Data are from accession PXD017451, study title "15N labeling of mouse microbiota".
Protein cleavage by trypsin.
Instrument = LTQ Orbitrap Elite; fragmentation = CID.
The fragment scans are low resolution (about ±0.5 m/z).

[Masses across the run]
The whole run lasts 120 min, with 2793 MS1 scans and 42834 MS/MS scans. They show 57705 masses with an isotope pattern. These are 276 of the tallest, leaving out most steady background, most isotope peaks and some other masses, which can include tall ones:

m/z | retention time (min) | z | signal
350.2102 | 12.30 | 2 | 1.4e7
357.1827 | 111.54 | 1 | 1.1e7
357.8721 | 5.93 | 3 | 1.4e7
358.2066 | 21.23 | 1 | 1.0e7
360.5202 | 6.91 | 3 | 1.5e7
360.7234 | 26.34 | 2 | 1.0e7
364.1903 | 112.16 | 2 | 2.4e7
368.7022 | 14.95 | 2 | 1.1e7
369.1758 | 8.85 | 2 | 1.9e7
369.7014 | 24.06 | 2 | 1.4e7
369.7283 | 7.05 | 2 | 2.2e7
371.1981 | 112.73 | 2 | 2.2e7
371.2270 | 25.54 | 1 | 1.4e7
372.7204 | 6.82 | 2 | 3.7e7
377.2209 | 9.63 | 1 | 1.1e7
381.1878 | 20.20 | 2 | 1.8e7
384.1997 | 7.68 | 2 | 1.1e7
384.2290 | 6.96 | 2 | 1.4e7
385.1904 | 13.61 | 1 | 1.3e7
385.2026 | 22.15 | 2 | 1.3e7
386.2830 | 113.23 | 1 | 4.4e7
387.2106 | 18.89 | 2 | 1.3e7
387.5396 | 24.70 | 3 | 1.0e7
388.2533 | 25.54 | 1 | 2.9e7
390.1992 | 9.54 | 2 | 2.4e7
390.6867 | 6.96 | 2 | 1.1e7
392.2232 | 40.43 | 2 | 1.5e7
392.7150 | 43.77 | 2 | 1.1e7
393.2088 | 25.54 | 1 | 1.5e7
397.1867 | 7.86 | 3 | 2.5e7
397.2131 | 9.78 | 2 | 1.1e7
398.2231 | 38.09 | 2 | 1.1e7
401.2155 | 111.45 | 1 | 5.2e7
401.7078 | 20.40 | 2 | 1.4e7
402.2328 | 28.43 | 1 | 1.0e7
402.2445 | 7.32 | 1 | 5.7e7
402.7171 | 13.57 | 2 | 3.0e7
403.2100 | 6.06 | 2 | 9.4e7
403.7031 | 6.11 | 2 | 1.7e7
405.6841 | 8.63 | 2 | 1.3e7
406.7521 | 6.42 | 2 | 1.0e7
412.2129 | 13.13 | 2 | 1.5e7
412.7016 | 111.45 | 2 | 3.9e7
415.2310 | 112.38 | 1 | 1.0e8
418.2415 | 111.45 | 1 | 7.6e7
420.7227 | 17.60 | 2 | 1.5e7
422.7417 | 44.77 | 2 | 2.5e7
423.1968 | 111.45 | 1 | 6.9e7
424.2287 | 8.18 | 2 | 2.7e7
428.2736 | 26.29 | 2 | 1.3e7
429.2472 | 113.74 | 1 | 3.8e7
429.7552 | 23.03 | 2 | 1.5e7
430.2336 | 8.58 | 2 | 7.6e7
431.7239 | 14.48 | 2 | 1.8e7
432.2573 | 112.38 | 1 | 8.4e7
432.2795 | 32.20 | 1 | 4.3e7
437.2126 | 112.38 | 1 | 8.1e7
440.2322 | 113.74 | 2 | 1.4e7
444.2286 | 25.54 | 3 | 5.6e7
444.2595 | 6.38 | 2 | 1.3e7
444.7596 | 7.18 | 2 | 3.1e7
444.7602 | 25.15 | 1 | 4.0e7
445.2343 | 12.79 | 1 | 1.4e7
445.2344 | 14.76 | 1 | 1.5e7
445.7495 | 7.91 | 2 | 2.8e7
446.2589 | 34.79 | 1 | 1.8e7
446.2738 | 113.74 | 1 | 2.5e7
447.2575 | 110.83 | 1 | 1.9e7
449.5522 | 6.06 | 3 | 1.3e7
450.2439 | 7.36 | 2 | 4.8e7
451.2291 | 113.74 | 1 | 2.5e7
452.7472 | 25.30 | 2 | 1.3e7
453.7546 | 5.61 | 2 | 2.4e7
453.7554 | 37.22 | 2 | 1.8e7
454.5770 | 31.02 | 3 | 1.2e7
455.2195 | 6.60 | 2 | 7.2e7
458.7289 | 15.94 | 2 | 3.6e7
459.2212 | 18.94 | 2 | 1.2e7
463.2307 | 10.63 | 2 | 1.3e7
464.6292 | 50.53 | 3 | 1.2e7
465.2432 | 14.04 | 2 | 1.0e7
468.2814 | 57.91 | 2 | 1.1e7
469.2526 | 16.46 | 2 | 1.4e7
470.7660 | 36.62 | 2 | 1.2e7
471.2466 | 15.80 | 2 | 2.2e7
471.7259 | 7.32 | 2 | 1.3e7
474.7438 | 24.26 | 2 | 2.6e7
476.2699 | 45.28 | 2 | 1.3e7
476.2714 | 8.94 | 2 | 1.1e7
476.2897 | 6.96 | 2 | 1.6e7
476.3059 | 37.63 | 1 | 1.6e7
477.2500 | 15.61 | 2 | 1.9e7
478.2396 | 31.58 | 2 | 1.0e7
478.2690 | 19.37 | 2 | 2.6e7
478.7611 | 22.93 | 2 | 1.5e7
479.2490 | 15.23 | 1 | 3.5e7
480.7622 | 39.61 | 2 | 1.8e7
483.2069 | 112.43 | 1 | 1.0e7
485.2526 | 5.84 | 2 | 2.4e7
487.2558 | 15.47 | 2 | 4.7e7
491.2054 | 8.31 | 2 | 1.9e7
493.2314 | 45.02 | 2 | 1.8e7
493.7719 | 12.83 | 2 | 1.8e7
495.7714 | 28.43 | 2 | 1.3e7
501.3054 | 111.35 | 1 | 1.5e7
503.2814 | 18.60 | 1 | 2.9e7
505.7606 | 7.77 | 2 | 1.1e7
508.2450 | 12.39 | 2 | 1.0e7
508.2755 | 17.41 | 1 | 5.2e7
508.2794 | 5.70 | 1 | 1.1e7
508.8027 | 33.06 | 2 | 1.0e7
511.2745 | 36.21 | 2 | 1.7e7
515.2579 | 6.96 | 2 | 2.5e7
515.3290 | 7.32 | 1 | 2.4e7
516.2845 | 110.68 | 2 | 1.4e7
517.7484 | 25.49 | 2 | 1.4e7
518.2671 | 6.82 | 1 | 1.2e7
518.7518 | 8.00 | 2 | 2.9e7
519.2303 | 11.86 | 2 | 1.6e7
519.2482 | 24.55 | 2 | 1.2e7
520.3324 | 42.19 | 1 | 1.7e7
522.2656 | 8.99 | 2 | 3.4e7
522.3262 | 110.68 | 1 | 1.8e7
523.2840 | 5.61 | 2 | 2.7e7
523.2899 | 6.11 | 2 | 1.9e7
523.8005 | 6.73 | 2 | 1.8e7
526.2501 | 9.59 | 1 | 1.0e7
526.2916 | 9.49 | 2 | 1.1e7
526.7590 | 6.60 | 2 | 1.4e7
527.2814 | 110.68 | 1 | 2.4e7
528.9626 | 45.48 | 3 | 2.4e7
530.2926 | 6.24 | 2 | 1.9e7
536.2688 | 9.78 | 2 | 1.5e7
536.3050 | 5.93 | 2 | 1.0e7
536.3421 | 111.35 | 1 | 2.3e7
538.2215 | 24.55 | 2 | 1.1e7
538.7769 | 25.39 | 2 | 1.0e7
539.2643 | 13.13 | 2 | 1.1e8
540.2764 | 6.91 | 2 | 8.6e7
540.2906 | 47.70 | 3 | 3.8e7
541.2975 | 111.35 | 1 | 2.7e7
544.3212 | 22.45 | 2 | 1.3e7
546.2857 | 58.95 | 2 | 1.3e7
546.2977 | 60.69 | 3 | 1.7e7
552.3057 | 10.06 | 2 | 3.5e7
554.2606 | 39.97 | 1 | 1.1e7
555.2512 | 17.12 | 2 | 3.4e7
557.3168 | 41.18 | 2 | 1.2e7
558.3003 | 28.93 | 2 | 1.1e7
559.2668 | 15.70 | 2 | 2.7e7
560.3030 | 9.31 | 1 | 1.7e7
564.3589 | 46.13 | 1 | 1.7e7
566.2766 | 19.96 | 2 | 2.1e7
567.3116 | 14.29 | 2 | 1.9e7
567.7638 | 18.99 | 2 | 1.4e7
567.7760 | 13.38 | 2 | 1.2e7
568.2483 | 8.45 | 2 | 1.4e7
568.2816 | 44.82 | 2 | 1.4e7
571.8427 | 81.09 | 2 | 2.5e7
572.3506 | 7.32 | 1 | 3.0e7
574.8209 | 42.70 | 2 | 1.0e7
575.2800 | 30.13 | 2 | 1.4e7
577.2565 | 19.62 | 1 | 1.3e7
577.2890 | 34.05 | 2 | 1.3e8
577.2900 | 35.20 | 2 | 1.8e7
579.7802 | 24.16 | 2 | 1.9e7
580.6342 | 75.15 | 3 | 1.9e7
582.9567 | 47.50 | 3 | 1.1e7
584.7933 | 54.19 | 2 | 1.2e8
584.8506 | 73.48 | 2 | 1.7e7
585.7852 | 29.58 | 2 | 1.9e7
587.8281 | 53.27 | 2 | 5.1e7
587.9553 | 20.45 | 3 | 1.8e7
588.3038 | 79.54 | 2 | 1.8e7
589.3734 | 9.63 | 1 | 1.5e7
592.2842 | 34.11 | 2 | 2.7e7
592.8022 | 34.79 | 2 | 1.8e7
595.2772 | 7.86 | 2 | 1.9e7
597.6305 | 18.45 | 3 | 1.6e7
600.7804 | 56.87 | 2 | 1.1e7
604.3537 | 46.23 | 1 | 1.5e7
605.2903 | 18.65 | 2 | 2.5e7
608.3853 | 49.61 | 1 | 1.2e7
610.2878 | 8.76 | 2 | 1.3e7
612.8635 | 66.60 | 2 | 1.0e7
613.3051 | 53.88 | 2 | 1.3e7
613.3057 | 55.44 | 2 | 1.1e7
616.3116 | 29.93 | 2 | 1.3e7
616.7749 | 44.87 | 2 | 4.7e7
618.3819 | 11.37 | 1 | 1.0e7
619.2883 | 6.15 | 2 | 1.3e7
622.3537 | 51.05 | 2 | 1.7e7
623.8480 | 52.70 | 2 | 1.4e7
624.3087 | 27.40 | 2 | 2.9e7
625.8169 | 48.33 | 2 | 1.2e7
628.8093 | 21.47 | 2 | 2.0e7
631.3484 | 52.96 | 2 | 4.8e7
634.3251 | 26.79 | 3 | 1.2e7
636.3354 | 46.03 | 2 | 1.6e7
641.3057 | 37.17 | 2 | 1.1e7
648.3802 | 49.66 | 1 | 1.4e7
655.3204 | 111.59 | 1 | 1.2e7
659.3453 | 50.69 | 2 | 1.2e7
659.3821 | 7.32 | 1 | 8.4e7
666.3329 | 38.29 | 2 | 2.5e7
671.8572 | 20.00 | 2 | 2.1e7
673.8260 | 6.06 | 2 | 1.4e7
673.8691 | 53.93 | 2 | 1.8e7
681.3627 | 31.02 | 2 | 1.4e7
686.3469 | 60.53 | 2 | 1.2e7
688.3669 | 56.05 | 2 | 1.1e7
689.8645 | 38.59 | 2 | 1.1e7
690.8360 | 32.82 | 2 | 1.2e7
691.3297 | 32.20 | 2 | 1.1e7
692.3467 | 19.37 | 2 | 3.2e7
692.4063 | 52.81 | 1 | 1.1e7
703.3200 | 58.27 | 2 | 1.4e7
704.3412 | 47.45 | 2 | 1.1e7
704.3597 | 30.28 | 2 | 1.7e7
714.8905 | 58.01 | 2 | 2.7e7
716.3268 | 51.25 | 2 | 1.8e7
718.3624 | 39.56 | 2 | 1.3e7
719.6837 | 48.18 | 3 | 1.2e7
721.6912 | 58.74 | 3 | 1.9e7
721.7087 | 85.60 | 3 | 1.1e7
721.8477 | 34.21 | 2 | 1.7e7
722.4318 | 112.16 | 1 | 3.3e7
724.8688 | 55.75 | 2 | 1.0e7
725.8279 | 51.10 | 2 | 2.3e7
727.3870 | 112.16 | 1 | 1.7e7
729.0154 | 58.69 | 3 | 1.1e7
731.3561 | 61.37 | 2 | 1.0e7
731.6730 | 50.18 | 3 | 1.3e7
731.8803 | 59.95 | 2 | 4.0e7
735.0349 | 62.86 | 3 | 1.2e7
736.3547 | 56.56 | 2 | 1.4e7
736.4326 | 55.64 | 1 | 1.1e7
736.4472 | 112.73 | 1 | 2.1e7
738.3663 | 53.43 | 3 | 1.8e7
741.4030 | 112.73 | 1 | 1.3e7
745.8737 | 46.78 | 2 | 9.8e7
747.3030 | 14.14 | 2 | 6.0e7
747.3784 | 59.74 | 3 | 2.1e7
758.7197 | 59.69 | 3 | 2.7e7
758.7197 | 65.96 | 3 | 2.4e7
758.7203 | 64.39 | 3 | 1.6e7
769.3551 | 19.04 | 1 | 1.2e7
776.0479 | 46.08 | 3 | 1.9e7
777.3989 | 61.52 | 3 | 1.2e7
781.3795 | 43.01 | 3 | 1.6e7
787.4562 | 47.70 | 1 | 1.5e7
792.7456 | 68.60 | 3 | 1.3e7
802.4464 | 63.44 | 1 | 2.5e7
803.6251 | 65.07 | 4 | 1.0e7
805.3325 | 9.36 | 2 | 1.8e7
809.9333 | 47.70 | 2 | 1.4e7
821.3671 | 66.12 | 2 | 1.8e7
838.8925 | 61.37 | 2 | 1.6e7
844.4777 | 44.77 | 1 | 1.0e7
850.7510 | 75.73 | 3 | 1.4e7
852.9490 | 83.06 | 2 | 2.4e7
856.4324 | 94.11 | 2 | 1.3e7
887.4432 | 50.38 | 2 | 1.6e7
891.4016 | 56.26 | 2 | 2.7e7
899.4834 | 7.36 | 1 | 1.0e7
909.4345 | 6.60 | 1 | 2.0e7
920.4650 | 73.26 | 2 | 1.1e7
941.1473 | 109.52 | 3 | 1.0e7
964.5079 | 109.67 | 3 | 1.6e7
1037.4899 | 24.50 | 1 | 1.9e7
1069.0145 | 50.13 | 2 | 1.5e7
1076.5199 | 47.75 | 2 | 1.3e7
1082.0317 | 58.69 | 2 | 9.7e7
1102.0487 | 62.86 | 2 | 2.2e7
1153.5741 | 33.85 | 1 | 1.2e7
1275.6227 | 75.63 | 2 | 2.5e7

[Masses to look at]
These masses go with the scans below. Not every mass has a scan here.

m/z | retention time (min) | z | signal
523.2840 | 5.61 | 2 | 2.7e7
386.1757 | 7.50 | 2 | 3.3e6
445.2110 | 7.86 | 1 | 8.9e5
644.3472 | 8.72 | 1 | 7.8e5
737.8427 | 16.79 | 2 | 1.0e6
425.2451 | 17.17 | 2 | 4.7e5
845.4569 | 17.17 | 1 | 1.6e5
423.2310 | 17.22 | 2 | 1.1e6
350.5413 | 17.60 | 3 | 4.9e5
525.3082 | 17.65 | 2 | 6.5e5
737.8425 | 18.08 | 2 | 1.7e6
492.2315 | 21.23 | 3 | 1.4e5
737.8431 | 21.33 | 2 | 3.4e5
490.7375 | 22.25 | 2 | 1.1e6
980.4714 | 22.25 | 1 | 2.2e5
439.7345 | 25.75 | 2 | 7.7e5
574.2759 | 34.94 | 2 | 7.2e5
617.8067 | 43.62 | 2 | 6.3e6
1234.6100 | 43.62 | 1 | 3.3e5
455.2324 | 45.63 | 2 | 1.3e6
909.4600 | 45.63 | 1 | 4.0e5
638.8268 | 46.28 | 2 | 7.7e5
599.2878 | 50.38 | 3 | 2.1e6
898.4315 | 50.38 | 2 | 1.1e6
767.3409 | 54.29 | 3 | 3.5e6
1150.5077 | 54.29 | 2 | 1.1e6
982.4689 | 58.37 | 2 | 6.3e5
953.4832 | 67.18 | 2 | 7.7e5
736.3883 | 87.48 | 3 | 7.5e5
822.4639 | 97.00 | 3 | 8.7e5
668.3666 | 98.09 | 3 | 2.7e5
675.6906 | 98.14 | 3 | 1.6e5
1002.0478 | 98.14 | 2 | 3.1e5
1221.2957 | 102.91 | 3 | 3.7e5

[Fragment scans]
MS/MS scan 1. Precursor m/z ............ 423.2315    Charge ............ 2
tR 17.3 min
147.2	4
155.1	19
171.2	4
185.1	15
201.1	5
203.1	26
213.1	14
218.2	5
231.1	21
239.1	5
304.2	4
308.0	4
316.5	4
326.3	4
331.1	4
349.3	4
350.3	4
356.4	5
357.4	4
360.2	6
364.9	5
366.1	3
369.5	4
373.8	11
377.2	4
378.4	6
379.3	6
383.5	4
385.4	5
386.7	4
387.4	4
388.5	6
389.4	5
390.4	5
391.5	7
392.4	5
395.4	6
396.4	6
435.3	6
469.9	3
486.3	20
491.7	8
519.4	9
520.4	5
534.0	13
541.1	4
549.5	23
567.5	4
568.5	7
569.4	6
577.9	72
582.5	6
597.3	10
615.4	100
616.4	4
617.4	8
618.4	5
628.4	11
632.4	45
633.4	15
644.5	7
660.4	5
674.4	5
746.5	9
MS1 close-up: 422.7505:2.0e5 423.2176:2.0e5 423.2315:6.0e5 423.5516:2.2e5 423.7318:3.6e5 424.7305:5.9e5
Plausible peptides: {"VMETRPL": "very high"}
Ion assignments: [(203.1, "a2"), (213.1, "b2-H2O"), (231.1, "b2"), (360.2, "b3"), (373.8, "y6++"), (385.4, "y3"), (486.3, "y4"), (597.3, "y5-H2O"), (615.4, "y5"), (616.4, "y5 M+1"), (617.4, "b5"), (746.5, "y6")]

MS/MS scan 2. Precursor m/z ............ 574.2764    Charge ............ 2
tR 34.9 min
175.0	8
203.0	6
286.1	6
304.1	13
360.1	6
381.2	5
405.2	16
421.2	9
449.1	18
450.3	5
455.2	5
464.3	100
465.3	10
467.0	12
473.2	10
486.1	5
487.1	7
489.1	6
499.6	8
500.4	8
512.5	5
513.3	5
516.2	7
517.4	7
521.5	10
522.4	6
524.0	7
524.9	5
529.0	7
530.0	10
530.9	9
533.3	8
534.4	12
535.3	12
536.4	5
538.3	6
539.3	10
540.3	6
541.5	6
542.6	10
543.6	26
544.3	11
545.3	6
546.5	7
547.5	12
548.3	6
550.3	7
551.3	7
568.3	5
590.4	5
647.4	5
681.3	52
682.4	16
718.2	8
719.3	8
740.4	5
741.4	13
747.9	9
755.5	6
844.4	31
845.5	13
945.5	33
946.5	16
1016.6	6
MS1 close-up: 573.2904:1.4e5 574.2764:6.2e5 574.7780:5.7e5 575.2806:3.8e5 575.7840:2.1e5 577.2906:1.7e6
Plausible peptides: {"MATYIYTER": "very high"}
Ion assignments: [(203.0, "b2"), (304.1, "y2 or b3"), (405.2, "y3"), (449.1, "b4-H2O"), (450.3, "b4-H2O M+1"), (464.3, "y7-H2O++"), (473.2, "y7++"), (550.3, "y4-H2O"), (568.3, "y4"), (681.3, "y5"), (682.4, "y5 M+1"), (844.4, "y6"), (845.5, "y6 M+1"), (945.5, "y7"), (946.5, "y7 M+1"), (1016.6, "y8")]

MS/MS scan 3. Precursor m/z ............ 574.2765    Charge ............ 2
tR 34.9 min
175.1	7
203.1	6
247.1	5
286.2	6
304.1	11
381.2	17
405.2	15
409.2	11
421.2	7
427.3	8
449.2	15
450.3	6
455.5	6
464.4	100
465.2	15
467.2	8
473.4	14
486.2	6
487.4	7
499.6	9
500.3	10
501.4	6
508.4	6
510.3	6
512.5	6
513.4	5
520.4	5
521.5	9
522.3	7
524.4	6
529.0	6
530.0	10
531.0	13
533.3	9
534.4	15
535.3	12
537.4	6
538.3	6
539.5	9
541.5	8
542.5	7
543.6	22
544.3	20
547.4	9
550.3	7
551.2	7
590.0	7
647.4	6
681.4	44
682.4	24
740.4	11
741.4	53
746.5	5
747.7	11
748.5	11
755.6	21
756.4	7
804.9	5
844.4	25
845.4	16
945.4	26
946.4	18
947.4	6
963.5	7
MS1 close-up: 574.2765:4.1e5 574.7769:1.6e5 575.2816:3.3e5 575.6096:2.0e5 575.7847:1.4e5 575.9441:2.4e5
Same precursor as scan 2 and at about the same time. The peaks in common include that scan's b2, y3, y5, y7 and y7++.
Plausible peptides: {"MATYIYTER": "very high"}
Ion assignments: [(203.1, "b2"), (304.1, "b3 or y2"), (405.2, "y3"), (449.2, "b4-H2O"), (450.3, "b4-H2O M+1"), (464.4, "y7-H2O++"), (467.2, "b4"), (473.4, "y7++"), (550.3, "y4-H2O"), (551.2, "y4-NH3"), (681.4, "y5"), (682.4, "y5 M+1"), (844.4, "y6 or b7"), (945.4, "y7"), (946.4, "y7 M+1")]

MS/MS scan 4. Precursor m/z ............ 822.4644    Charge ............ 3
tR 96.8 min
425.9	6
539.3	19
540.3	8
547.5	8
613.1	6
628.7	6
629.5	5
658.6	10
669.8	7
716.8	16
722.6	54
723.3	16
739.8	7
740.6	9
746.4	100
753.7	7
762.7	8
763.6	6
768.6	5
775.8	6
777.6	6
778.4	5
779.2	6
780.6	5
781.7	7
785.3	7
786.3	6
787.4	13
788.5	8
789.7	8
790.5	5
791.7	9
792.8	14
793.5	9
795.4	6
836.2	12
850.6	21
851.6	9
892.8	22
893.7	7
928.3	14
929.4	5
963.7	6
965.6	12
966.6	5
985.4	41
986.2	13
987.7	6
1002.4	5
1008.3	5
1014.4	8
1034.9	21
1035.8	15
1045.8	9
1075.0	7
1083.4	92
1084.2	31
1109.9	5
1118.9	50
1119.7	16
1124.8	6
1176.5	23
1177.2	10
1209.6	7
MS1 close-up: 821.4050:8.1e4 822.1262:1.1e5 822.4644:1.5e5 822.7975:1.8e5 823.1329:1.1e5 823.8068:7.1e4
Plausible peptides: {"IDAPVNAIFWIMKDPTIPPVVK via the M+1 peak": "moderate", "IDAPVN[Deamidated]AIFWIMKDPTIPPVVK": "very low"}
Ion assignments, taking the likeliest candidate: [(539.3, "y5"), (540.3, "y5 M+1"), (722.6, "y19+++"), (746.4, "y20+++"), (762.7, "y13++"), (836.2, "y14++"), (850.6, "y8"), (851.6, "y8 M+1"), (892.8, "y15++"), (928.3, "y16++"), (963.7, "b17++"), (965.6, "y9"), (966.6, "y9 M+1"), (985.4, "y17++"), (1034.9, "y18++"), (1083.4, "y19++"), (1118.9, "y20++"), (1176.5, "y21++")]

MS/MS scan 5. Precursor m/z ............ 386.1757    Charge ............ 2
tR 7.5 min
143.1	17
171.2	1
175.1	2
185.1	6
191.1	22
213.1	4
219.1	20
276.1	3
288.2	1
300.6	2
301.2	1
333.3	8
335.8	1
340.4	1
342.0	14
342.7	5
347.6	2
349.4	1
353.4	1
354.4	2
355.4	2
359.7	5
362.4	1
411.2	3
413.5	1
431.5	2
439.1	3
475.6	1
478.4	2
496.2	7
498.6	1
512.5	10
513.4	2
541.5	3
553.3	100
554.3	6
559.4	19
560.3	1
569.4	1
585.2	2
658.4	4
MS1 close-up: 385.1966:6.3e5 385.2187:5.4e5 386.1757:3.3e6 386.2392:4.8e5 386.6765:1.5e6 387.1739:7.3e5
Plausible peptides: {"SMGYSAR": "very high"}
Ion assignments: [(191.1, "a2"), (219.1, "b2"), (276.1, "b3"), (333.3, "y3"), (342.7, "y6++"), (411.2, "a4"), (439.1, "b4"), (496.2, "y4"), (553.3, "y5"), (554.3, "y5 M+1")]

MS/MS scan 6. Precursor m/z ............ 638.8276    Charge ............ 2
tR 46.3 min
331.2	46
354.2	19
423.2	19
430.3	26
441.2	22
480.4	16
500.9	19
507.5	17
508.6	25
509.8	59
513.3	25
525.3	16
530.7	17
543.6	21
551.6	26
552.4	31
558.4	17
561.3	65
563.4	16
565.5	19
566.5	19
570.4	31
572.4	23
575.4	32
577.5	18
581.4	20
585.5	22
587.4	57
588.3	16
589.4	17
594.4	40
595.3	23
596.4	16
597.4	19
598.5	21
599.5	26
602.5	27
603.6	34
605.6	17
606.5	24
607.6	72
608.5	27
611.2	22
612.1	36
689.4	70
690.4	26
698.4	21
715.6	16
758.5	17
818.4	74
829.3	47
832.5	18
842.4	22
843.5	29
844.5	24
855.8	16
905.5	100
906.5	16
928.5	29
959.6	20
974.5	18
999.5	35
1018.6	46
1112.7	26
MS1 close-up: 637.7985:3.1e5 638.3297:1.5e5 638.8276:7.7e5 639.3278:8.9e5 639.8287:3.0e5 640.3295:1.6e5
Plausible peptides: {"EEISEQMVALK": "very high"}
Ion assignments: [(331.2, "y3"), (354.2, "b3-H2O"), (430.3, "y4"), (441.2, "b4-H2O"), (509.8, "y9++"), (561.3, "y5"), (689.4, "y6"), (690.4, "y6 M+1"), (818.4, "y7"), (829.3, "b7-H2O"), (905.5, "y8"), (906.5, "y8 M+1"), (928.5, "b8-H2O"), (999.5, "b9-H2O"), (1018.6, "y9")]

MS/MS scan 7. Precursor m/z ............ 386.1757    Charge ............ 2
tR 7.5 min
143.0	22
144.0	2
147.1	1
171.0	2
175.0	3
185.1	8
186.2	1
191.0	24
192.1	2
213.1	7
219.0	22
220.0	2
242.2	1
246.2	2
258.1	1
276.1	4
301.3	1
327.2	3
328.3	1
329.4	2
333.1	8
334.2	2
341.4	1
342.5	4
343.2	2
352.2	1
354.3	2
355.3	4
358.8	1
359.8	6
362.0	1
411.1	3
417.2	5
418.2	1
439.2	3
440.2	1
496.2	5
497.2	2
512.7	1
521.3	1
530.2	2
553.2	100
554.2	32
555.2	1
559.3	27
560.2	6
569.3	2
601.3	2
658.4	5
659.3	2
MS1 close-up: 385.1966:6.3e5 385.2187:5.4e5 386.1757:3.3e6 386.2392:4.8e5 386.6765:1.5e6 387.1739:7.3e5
Same precursor as scan 5 and at about the same time. The peaks in common include that scan's b2, b3, b4, y3, y4 and y5.
Plausible peptides: {"SMGYSAR": "very high"}
Ion assignments: [(175.0, "y1"), (191.0, "a2"), (219.0, "b2"), (276.1, "b3"), (333.1, "y3"), (411.1, "a4"), (439.2, "b4"), (496.2, "y4"), (497.2, "y4 M+1"), (553.2, "y5"), (554.2, "y5 M+1")]

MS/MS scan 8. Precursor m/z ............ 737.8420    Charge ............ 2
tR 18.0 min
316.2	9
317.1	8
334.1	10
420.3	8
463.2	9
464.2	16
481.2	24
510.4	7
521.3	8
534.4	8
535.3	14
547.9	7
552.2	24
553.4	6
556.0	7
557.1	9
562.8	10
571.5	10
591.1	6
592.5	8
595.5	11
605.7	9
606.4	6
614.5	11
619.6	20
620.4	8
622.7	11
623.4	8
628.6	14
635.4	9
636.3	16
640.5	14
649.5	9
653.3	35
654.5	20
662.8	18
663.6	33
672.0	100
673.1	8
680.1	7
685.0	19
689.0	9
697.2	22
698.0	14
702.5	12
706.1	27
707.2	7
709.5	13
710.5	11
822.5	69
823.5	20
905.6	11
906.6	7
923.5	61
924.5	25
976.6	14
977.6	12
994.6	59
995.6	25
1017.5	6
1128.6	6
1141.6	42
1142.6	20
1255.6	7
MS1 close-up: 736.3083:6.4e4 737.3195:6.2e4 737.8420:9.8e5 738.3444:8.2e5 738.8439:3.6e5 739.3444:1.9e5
Plausible peptides: {"MVVQHNLTAM[Oxidation]NSN": "very high"}
Ion assignments: [(316.2, "y3-H2O"), (334.1, "y3"), (463.2, "y4-H2O"), (464.2, "y4-NH3"), (481.2, "y4"), (552.2, "y5"), (553.4, "y5 M+1"), (571.5, "b10++"), (595.5, "b5"), (622.7, "y11++"), (636.3, "y6-NH3"), (653.3, "y6"), (672.0, "b12++"), (709.5, "b6"), (822.5, "b7"), (823.5, "b7 M+1"), (905.6, "b8-H2O"), (923.5, "b8"), (924.5, "b8 M+1"), (976.6, "b9-H2O"), (994.6, "b9"), (995.6, "b9 M+1"), (1017.5, "y9"), (1128.6, "y10-NH3"), (1141.6, "b10"), (1142.6, "b10 M+1"), (1255.6, "b11")]

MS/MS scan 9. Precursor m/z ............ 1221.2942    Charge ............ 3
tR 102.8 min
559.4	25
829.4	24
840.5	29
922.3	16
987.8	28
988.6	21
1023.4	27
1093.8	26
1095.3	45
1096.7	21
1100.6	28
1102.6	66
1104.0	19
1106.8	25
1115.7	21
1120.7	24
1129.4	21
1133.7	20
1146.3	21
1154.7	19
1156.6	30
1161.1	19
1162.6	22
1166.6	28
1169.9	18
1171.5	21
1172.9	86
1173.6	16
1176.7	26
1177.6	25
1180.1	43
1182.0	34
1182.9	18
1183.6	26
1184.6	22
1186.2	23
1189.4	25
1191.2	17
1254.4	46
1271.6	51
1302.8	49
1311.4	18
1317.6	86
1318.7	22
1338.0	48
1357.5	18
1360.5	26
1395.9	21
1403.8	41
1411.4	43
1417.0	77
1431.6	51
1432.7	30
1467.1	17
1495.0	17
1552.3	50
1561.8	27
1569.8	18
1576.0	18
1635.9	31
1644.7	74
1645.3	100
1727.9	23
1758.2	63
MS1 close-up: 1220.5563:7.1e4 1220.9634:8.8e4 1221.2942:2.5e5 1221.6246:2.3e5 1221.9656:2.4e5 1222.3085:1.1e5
Plausible peptides: {"QNIGQNSSPDIYNPQAGSITTATSLDFPALWLLK via the M+1 peak": "high"}
Ion assignments: [(559.4, "y4"), (829.4, "b8"), (840.5, "y7"), (1023.4, "b10-H2O"), (1102.6, "y9"), (1106.8, "y21-H2O++"), (1115.7, "y21++"), (1120.7, "b22-H2O++"), (1129.4, "b22++"), (1172.9, "y22++"), (1180.1, "b23++"), (1254.4, "y23++"), (1302.8, "y11"), (1317.6, "b12"), (1318.7, "b12 M+1"), (1338.0, "b26++"), (1403.8, "y12"), (1411.4, "b27++"), (1417.0, "y26++"), (1431.6, "b13"), (1432.7, "b13 M+1"), (1635.9, "b31-H2O++"), (1644.7, "b31++"), (1727.9, "b16"), (1758.2, "b33++")]

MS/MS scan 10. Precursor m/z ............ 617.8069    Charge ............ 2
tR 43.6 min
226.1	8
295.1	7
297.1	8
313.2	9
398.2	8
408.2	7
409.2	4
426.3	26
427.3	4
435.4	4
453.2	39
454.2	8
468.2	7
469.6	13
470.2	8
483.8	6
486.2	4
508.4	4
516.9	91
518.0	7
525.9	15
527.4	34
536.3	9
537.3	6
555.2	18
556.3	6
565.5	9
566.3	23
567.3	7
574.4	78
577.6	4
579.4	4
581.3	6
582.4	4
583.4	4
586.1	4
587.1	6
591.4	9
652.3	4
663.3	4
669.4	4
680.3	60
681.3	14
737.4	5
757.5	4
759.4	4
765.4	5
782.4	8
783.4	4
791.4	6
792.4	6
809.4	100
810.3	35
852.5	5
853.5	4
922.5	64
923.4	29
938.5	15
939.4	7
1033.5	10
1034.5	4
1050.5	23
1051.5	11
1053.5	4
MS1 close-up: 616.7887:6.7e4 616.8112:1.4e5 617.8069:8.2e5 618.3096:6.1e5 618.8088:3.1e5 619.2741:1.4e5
Plausible peptides: {"SPQLENLRDY": "very high"}
Ion assignments: [(295.1, "b3-H2O"), (297.1, "y2"), (313.2, "b3"), (398.2, "a4"), (408.2, "b4-H2O"), (426.3, "b4"), (427.3, "b4 M+1"), (453.2, "y3"), (454.2, "y3 M+1"), (516.9, "y8-H2O++"), (525.9, "y8++"), (527.4, "b9++"), (555.2, "b5"), (556.3, "b5 M+1"), (565.5, "y9-H2O++"), (566.3, "y4"), (567.3, "y4 M+1"), (574.4, "y9++"), (652.3, "b6-NH3"), (663.3, "y5-NH3"), (669.4, "b6"), (680.3, "y5"), (681.3, "y5 M+1"), (765.4, "b7-NH3"), (782.4, "b7"), (783.4, "b7 M+1"), (791.4, "y6-H2O"), (809.4, "y6"), (810.3, "y6 M+1"), (922.5, "y7"), (923.4, "y7 M+1"), (938.5, "b8"), (939.4, "b8 M+1"), (1033.5, "y8-NH3"), (1034.5, "y8-NH3 M+1"), (1050.5, "y8"), (1051.5, "y8 M+1"), (1053.5, "b9")]

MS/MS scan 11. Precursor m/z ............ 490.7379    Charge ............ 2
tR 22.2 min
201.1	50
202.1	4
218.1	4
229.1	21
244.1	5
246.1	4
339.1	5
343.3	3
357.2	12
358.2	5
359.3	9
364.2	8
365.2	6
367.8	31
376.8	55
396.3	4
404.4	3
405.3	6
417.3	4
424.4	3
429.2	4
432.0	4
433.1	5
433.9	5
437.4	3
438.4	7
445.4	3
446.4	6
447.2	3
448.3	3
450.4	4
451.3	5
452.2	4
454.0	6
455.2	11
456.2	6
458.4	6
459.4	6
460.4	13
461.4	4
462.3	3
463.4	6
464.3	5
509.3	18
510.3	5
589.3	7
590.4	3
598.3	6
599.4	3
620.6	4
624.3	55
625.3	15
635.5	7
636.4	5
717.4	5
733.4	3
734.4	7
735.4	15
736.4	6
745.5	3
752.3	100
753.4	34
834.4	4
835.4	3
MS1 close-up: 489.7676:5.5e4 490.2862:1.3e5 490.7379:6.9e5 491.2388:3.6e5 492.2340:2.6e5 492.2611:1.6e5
Plausible peptides: {"DIQDGSFAK": "very high"}
Ion assignments: [(201.1, "a2"), (218.1, "y2"), (229.1, "b2"), (339.1, "b3-H2O"), (357.2, "b3"), (365.2, "y3"), (367.8, "y7-H2O++"), (376.8, "y7++"), (455.2, "b4-NH3"), (509.3, "y5"), (510.3, "y5 M+1"), (598.3, "b6-H2O"), (599.4, "b6-H2O M+1"), (624.3, "y6"), (625.3, "y6 M+1"), (734.4, "y7-H2O"), (735.4, "y7-NH3 or a7"), (752.3, "y7"), (753.4, "y7 M+1"), (834.4, "b8")]

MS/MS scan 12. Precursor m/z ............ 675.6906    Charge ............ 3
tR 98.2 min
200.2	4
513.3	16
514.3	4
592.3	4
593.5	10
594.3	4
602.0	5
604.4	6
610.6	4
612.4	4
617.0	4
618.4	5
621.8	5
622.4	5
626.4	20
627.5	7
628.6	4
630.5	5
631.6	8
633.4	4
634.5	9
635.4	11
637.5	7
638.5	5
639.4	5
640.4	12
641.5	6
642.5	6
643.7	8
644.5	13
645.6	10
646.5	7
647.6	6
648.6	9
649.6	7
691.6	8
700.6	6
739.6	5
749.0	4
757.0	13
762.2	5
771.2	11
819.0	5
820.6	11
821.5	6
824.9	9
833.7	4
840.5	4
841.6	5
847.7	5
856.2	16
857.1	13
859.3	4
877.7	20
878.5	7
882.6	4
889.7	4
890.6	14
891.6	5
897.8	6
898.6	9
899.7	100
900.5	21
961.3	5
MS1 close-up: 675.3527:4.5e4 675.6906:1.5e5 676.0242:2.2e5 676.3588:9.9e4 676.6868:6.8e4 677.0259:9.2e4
Plausible peptides: {"NISAVYSDLAETILPQLR + a sodium ion in place of a proton (+21.982 Da) (site open)": "high"}
Ion assignments: [(200.2, "a2"), (513.3, "y4"), (514.3, "y4 M+1"), (593.5, "b11++"), (626.4, "y5"), (627.5, "y5 M+1"), (691.6, "b13-H2O++"), (757.0, "b14++"), (771.2, "y13++"), (820.6, "y14++"), (840.5, "y7"), (856.2, "y15++"), (890.6, "y16-H2O++"), (899.7, "y16++")]

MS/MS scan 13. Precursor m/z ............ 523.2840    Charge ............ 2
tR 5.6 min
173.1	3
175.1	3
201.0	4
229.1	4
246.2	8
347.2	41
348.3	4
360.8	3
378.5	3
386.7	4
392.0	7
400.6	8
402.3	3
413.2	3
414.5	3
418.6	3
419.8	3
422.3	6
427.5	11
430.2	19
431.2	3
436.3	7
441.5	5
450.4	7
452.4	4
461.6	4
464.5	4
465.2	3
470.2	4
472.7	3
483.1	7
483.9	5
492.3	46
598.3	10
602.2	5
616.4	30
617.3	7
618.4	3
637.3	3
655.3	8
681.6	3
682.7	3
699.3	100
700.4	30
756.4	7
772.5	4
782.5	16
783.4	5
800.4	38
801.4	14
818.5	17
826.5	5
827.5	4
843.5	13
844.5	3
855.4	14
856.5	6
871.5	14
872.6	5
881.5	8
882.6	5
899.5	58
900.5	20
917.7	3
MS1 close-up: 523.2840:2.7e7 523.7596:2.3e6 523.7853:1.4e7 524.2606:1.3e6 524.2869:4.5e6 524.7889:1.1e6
Plausible peptides: {"TTARPGDTVK": "very high"}
Ion assignments: [(175.1, "a2"), (229.1, "y2-NH3"), (246.2, "y2"), (347.2, "y3"), (386.7, "y7++"), (400.6, "b8++"), (402.3, "a4"), (413.2, "b4-NH3"), (430.2, "b4"), (431.2, "b4 M+1"), (472.7, "y9++"), (598.3, "y6-H2O"), (616.4, "y6"), (617.3, "y6 M+1"), (699.3, "b7"), (700.4, "b7 M+1"), (772.5, "y7"), (782.5, "b8-H2O"), (800.4, "b8"), (801.4, "b8 M+1"), (826.5, "y8-NH3"), (843.5, "y8"), (844.5, "y8 M+1"), (881.5, "b9-H2O"), (882.6, "b9-H2O M+1"), (899.5, "b9"), (900.5, "b9 M+1")]

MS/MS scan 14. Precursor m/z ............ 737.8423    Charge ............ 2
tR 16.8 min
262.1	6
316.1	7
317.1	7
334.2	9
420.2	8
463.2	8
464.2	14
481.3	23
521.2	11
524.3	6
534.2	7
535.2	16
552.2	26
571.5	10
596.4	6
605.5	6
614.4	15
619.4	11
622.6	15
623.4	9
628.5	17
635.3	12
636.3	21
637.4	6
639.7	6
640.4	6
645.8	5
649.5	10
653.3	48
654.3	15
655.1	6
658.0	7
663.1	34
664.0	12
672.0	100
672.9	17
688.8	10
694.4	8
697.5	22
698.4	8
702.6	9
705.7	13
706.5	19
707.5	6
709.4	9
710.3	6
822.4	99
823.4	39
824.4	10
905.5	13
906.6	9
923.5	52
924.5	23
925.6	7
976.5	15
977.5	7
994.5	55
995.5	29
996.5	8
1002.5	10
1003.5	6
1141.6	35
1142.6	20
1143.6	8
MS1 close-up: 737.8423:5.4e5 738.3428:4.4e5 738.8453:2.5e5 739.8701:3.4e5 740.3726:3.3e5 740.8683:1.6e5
Same precursor as scan 8. Shared peaks include that scan's b9, b10, b10++, b12++, y3, y4, y5 and y6.
Plausible peptides: {"MVVQHNLTAM[Oxidation]NSN": "very high"}
Ion assignments: [(316.1, "y3-H2O"), (334.2, "y3"), (463.2, "y4-H2O"), (464.2, "y4-NH3"), (481.3, "y4"), (534.2, "y5-H2O"), (535.2, "y5-NH3"), (552.2, "y5"), (571.5, "b10++"), (628.5, "b11++"), (635.3, "y6-H2O"), (636.3, "y6-NH3"), (637.4, "y6-NH3 M+1"), (653.3, "y6"), (654.3, "y6 M+1"), (672.0, "b12++"), (709.4, "b6"), (822.4, "b7"), (823.4, "b7 M+1"), (905.5, "b8-H2O"), (906.6, "b8-H2O M+1"), (923.5, "b8"), (924.5, "b8 M+1"), (976.5, "b9-H2O"), (994.5, "b9"), (995.5, "b9 M+1"), (1141.6, "b10"), (1142.6, "b10 M+1")]

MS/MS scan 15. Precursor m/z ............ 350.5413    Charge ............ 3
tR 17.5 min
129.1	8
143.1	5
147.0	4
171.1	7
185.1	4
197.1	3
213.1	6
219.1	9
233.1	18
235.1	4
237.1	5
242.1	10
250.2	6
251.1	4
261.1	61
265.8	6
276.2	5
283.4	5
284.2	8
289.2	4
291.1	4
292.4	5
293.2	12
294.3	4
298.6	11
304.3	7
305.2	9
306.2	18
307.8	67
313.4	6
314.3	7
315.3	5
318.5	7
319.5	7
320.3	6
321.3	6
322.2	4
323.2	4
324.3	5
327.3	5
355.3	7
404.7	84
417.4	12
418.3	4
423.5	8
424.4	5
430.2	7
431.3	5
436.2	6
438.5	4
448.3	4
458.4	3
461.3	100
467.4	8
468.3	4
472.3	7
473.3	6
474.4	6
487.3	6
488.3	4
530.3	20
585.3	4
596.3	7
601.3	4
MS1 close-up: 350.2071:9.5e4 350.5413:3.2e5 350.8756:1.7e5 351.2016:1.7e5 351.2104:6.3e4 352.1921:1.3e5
Plausible peptides: {"GAIVLPHGTGK": "very high"}
Ion assignments: [(147.0, "y1"), (242.1, "b3"), (298.6, "y6++"), (305.2, "y3"), (307.8, "y9+++"), (404.7, "y8++"), (461.3, "y9++"), (596.3, "y6")]

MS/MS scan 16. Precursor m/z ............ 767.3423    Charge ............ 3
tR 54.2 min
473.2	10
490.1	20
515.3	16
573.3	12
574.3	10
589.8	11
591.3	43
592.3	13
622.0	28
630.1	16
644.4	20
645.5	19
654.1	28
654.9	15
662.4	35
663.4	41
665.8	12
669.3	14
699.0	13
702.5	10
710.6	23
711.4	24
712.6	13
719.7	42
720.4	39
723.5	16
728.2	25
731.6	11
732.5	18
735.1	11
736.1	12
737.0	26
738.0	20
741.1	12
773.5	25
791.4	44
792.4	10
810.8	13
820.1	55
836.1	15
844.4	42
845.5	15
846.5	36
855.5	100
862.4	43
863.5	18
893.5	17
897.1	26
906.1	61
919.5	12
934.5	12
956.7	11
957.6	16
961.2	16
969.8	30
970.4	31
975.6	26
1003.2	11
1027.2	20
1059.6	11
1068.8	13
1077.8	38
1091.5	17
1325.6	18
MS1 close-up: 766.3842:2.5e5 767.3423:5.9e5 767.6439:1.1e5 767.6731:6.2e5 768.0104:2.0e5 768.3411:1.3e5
Plausible peptides: {"NYHPYDGDESFLAEATQNTK": "very high"}
Ion assignments: [(473.2, "y4-NH3"), (490.1, "y4"), (573.3, "y5-H2O"), (589.8, "b10++"), (591.3, "y5"), (592.3, "y5 M+1"), (644.4, "y6-H2O"), (662.4, "y6"), (663.4, "b11++"), (719.7, "b12++"), (791.4, "y7"), (792.4, "y7 M+1"), (810.8, "b14-H2O++"), (820.1, "b14++"), (844.4, "y8-H2O"), (846.5, "b15-H2O++"), (855.5, "b15++"), (862.4, "y8"), (863.5, "y8 M+1"), (906.1, "b16++"), (975.6, "y9"), (1027.2, "b18++"), (1077.8, "b19++"), (1091.5, "b9"), (1325.6, "b11")]

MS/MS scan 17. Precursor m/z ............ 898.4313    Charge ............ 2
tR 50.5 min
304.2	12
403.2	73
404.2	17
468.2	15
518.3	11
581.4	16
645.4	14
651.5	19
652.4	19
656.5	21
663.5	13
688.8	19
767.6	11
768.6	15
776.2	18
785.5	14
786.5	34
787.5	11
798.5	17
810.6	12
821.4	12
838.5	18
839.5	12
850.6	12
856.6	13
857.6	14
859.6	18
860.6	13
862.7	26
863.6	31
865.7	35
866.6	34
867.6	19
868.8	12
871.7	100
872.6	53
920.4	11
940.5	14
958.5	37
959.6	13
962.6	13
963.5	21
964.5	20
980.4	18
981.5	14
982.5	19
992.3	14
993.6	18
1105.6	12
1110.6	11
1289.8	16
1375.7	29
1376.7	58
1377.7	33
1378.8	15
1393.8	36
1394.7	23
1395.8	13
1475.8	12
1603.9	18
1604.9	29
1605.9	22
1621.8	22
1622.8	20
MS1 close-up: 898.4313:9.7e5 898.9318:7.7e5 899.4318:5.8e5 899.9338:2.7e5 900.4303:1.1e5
Plausible peptides: {"QVQELAFPGSAQDVER + a sodium ion in place of a proton (+21.982 Da) (site open)": "high"}
Ion assignments: [(304.2, "y2"), (403.2, "y3"), (404.2, "y3 M+1"), (518.3, "y4"), (645.4, "y12++"), (663.5, "a6"), (786.5, "y7-H2O"), (787.5, "y7-H2O M+1"), (821.4, "b7-NH3"), (838.5, "b7"), (839.5, "b7 M+1"), (940.5, "y9-H2O"), (958.5, "y9"), (959.6, "y9 M+1"), (992.3, "b9"), (1105.6, "y10"), (1289.8, "y12"), (1375.7, "b13-H2O"), (1376.7, "b13-NH3"), (1377.7, "b13-NH3 M+1"), (1393.8, "b13"), (1394.7, "b13 M+1"), (1475.8, "b14-NH3"), (1603.9, "b15-H2O"), (1604.9, "b15-NH3"), (1605.9, "b15-NH3 M+1"), (1621.8, "b15"), (1622.8, "b15 M+1")]

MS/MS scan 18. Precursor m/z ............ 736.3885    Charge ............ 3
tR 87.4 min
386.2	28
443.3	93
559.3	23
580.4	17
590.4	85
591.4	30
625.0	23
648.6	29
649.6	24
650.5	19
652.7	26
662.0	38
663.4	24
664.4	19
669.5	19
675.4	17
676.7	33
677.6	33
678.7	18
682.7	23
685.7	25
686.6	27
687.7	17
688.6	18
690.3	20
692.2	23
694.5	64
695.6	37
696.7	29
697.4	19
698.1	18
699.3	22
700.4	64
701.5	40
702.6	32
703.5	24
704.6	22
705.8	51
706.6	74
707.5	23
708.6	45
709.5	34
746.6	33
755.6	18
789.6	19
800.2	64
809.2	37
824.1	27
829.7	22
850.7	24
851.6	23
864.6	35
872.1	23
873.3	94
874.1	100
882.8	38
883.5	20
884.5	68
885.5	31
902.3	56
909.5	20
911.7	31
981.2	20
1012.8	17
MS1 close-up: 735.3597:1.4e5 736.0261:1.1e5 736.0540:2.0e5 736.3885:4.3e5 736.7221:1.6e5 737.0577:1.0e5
Plausible peptides: {"ILHTISVPGEFQFFFGPGGR via the M+1 peak": "moderate"}
Ion assignments: [(386.2, "y4"), (443.3, "y5"), (580.4, "y10++"), (590.4, "y6"), (591.4, "y6 M+1"), (662.0, "b12++"), (809.2, "b14++"), (882.8, "b15++"), (884.5, "y8"), (885.5, "y8 M+1")]

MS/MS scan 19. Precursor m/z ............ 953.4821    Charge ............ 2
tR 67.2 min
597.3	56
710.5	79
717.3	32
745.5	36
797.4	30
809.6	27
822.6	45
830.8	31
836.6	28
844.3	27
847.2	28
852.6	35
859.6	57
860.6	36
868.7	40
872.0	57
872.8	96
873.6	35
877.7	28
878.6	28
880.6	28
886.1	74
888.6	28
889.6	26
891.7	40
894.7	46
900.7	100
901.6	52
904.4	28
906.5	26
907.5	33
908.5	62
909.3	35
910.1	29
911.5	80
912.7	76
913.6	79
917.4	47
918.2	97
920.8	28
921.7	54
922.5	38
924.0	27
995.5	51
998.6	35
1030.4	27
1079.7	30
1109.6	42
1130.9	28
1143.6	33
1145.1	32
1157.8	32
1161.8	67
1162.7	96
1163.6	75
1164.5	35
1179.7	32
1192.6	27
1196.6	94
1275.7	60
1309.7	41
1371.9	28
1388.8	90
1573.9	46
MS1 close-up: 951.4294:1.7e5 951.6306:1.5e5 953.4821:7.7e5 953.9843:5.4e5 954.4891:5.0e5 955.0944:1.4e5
Plausible peptides: {"AIPSEVLSNSYNLGQSQV": "very high"}
Ion assignments: [(597.3, "b6"), (710.5, "b7"), (745.5, "y7"), (797.4, "b8"), (908.5, "y8"), (909.3, "y8 M+1"), (911.5, "b9"), (995.5, "y9"), (998.6, "b10"), (1109.6, "y10"), (1161.8, "b11"), (1196.6, "y11"), (1275.7, "b12"), (1309.7, "y12"), (1388.8, "b13"), (1573.9, "b15")]

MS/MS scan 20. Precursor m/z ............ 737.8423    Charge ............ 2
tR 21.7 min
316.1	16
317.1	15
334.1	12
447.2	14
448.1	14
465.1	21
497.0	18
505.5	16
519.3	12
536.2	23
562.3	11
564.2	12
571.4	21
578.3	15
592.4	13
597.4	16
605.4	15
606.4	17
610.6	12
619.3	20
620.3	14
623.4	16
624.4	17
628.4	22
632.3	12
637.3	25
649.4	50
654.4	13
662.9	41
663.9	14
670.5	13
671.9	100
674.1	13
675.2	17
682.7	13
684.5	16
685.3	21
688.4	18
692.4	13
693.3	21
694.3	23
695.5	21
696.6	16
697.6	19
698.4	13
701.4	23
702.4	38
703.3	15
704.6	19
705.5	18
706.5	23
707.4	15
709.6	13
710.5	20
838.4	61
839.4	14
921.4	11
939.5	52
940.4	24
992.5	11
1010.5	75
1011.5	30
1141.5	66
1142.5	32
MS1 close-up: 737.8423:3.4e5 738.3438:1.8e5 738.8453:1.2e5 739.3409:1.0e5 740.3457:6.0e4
Same precursor as scan 14, but 5 min later. A modification may sit on another residue here, which would move the fragments between the two sites. Recurring here: that scan's b10, b12++ and y3.
Plausible peptides: {"M[Oxidation]VVQHNLTAMNSN": "very high"}
Ion assignments: [(316.1, "y3-H2O"), (334.1, "y3"), (447.2, "y4-H2O"), (465.1, "y4"), (536.2, "y5"), (637.3, "y6"), (671.9, "b12++"), (838.4, "b7"), (839.4, "b7 M+1"), (921.4, "b8-H2O"), (939.5, "b8"), (940.4, "b8 M+1"), (992.5, "b9-H2O"), (1010.5, "b9"), (1011.5, "b9 M+1"), (1141.5, "b10"), (1142.5, "b10 M+1")]

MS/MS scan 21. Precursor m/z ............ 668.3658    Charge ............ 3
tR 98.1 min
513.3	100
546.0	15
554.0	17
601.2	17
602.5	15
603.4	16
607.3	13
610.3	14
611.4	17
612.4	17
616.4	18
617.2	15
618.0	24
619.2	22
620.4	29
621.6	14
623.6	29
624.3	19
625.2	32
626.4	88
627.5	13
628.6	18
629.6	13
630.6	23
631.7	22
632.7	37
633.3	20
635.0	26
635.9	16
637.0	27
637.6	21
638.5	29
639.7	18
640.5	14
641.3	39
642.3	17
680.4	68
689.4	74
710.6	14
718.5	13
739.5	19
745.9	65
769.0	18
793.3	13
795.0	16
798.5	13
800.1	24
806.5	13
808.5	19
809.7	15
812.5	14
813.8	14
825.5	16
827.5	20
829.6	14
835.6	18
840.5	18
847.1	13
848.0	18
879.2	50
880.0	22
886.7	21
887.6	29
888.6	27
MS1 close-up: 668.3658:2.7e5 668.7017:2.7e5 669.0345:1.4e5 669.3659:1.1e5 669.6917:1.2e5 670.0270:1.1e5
Relative to scan 12, the neutral mass is about 21.97 Da lighter. The peaks in common include scan 12's y4, y5 and y7. Moved by the same mass, divided by the ion's charge: scan 12's b14++ to 745.9.
Plausible peptides: {"NISAVYSDLAETILPQLR": "high"}
Ion assignments: [(513.3, "y4"), (626.4, "y5"), (627.5, "y5 M+1"), (632.7, "b12++"), (635.0, "y11++"), (680.4, "b13-H2O++"), (689.4, "b13++"), (739.5, "y6"), (745.9, "b14++"), (840.5, "y7")]

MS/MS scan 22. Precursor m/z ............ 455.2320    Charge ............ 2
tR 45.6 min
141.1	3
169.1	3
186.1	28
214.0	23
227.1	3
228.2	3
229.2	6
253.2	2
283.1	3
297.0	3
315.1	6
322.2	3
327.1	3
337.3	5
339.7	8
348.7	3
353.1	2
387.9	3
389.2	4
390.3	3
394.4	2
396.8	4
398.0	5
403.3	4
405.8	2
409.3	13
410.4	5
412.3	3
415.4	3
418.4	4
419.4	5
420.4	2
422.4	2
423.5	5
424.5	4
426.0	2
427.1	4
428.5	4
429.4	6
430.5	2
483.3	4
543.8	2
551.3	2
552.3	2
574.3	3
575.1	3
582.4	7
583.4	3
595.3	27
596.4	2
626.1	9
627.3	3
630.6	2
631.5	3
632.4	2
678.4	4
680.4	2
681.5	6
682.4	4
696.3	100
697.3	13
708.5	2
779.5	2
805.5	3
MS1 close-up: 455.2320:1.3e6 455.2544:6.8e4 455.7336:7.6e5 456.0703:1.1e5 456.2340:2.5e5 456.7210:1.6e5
Plausible peptides: {"NVTWSFR": "very high"}
Ion assignments: [(186.1, "a2"), (214.0, "b2"), (315.1, "b3"), (322.2, "y2"), (339.7, "y5-H2O++"), (409.3, "y3"), (410.4, "y3 M+1"), (483.3, "b4-H2O"), (595.3, "y4"), (596.4, "y4 M+1"), (678.4, "y5-H2O"), (696.3, "y5"), (697.3, "y5 M+1")]

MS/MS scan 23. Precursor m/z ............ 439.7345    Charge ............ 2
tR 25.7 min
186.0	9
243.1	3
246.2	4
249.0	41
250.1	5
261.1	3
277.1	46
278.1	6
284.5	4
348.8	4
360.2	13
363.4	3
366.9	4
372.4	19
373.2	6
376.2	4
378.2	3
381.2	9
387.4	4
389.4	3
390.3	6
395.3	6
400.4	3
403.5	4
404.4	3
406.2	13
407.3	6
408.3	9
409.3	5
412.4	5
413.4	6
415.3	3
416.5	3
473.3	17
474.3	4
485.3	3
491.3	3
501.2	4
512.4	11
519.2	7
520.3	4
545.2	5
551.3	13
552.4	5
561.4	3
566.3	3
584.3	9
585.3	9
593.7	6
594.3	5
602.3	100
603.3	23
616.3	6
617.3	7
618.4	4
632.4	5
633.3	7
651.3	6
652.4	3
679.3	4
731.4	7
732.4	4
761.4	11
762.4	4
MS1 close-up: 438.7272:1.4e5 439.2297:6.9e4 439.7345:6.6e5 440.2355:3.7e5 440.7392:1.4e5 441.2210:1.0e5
Plausible peptides: {"FEEINKV": "very high"}
Ion assignments: [(246.2, "y2"), (249.0, "a2"), (277.1, "b2"), (360.2, "y3"), (378.2, "a3"), (381.2, "b6++"), (406.2, "b3"), (473.3, "y4"), (474.3, "y4 M+1"), (501.2, "b4-H2O"), (519.2, "b4"), (584.3, "y5-H2O"), (602.3, "y5"), (603.3, "y5 M+1"), (616.3, "b5-NH3"), (633.3, "b5"), (731.4, "y6"), (732.4, "y6 M+1"), (761.4, "b6"), (762.4, "b6 M+1")]

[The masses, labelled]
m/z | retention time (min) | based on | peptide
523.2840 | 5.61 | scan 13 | TTARPGDTVK
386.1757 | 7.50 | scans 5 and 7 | SMGYSAR
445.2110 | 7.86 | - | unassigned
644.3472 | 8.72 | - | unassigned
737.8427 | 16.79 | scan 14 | MVVQHNLTAM[Oxidation]NSN
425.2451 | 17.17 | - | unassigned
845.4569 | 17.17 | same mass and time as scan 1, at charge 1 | VMETRPL
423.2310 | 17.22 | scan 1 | VMETRPL
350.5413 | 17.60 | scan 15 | GAIVLPHGTGK
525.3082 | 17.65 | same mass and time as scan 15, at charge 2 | GAIVLPHGTGK
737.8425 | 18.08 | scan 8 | MVVQHNLTAM[Oxidation]NSN
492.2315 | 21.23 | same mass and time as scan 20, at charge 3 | M[Oxidation]VVQHNLTAMNSN
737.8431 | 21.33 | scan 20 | M[Oxidation]VVQHNLTAMNSN
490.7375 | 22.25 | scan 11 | DIQDGSFAK
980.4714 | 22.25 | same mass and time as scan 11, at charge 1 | DIQDGSFAK
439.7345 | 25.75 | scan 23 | FEEINKV
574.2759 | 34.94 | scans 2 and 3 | MATYIYTER
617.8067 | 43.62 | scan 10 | SPQLENLRDY
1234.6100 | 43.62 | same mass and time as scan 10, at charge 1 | SPQLENLRDY
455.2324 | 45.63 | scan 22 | NVTWSFR
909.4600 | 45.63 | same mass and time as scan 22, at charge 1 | NVTWSFR
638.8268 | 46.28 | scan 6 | EEISEQMVALK
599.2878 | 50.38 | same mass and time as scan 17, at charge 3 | QVQELAFPGSAQDVER with a sodium ion in place of a proton (+21.982 Da) (unlocalised)
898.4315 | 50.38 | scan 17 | QVQELAFPGSAQDVER + a sodium ion in place of a proton (+21.982 Da) (site open)
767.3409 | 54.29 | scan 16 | NYHPYDGDESFLAEATQNTK
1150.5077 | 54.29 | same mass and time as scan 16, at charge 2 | NYHPYDGDESFLAEATQNTK
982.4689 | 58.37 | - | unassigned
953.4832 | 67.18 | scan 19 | AIPSEVLSNSYNLGQSQV
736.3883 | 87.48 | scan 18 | ILHTISVPGEFQFFFGPGGR via the M+1 peak (uncertain)
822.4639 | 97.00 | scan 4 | IDAPVNAIFWIMKDPTIPPVVK via the M+1 peak (uncertain)
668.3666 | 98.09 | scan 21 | NISAVYSDLAETILPQLR
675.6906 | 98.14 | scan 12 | NISAVYSDLAETILPQLR plus a sodium ion in place of a proton (+21.982 Da), site not determined
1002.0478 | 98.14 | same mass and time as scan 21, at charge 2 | NISAVYSDLAETILPQLR
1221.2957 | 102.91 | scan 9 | QNIGQNSSPDIYNPQAGSITTATSLDFPALWLLK via the M+1 peak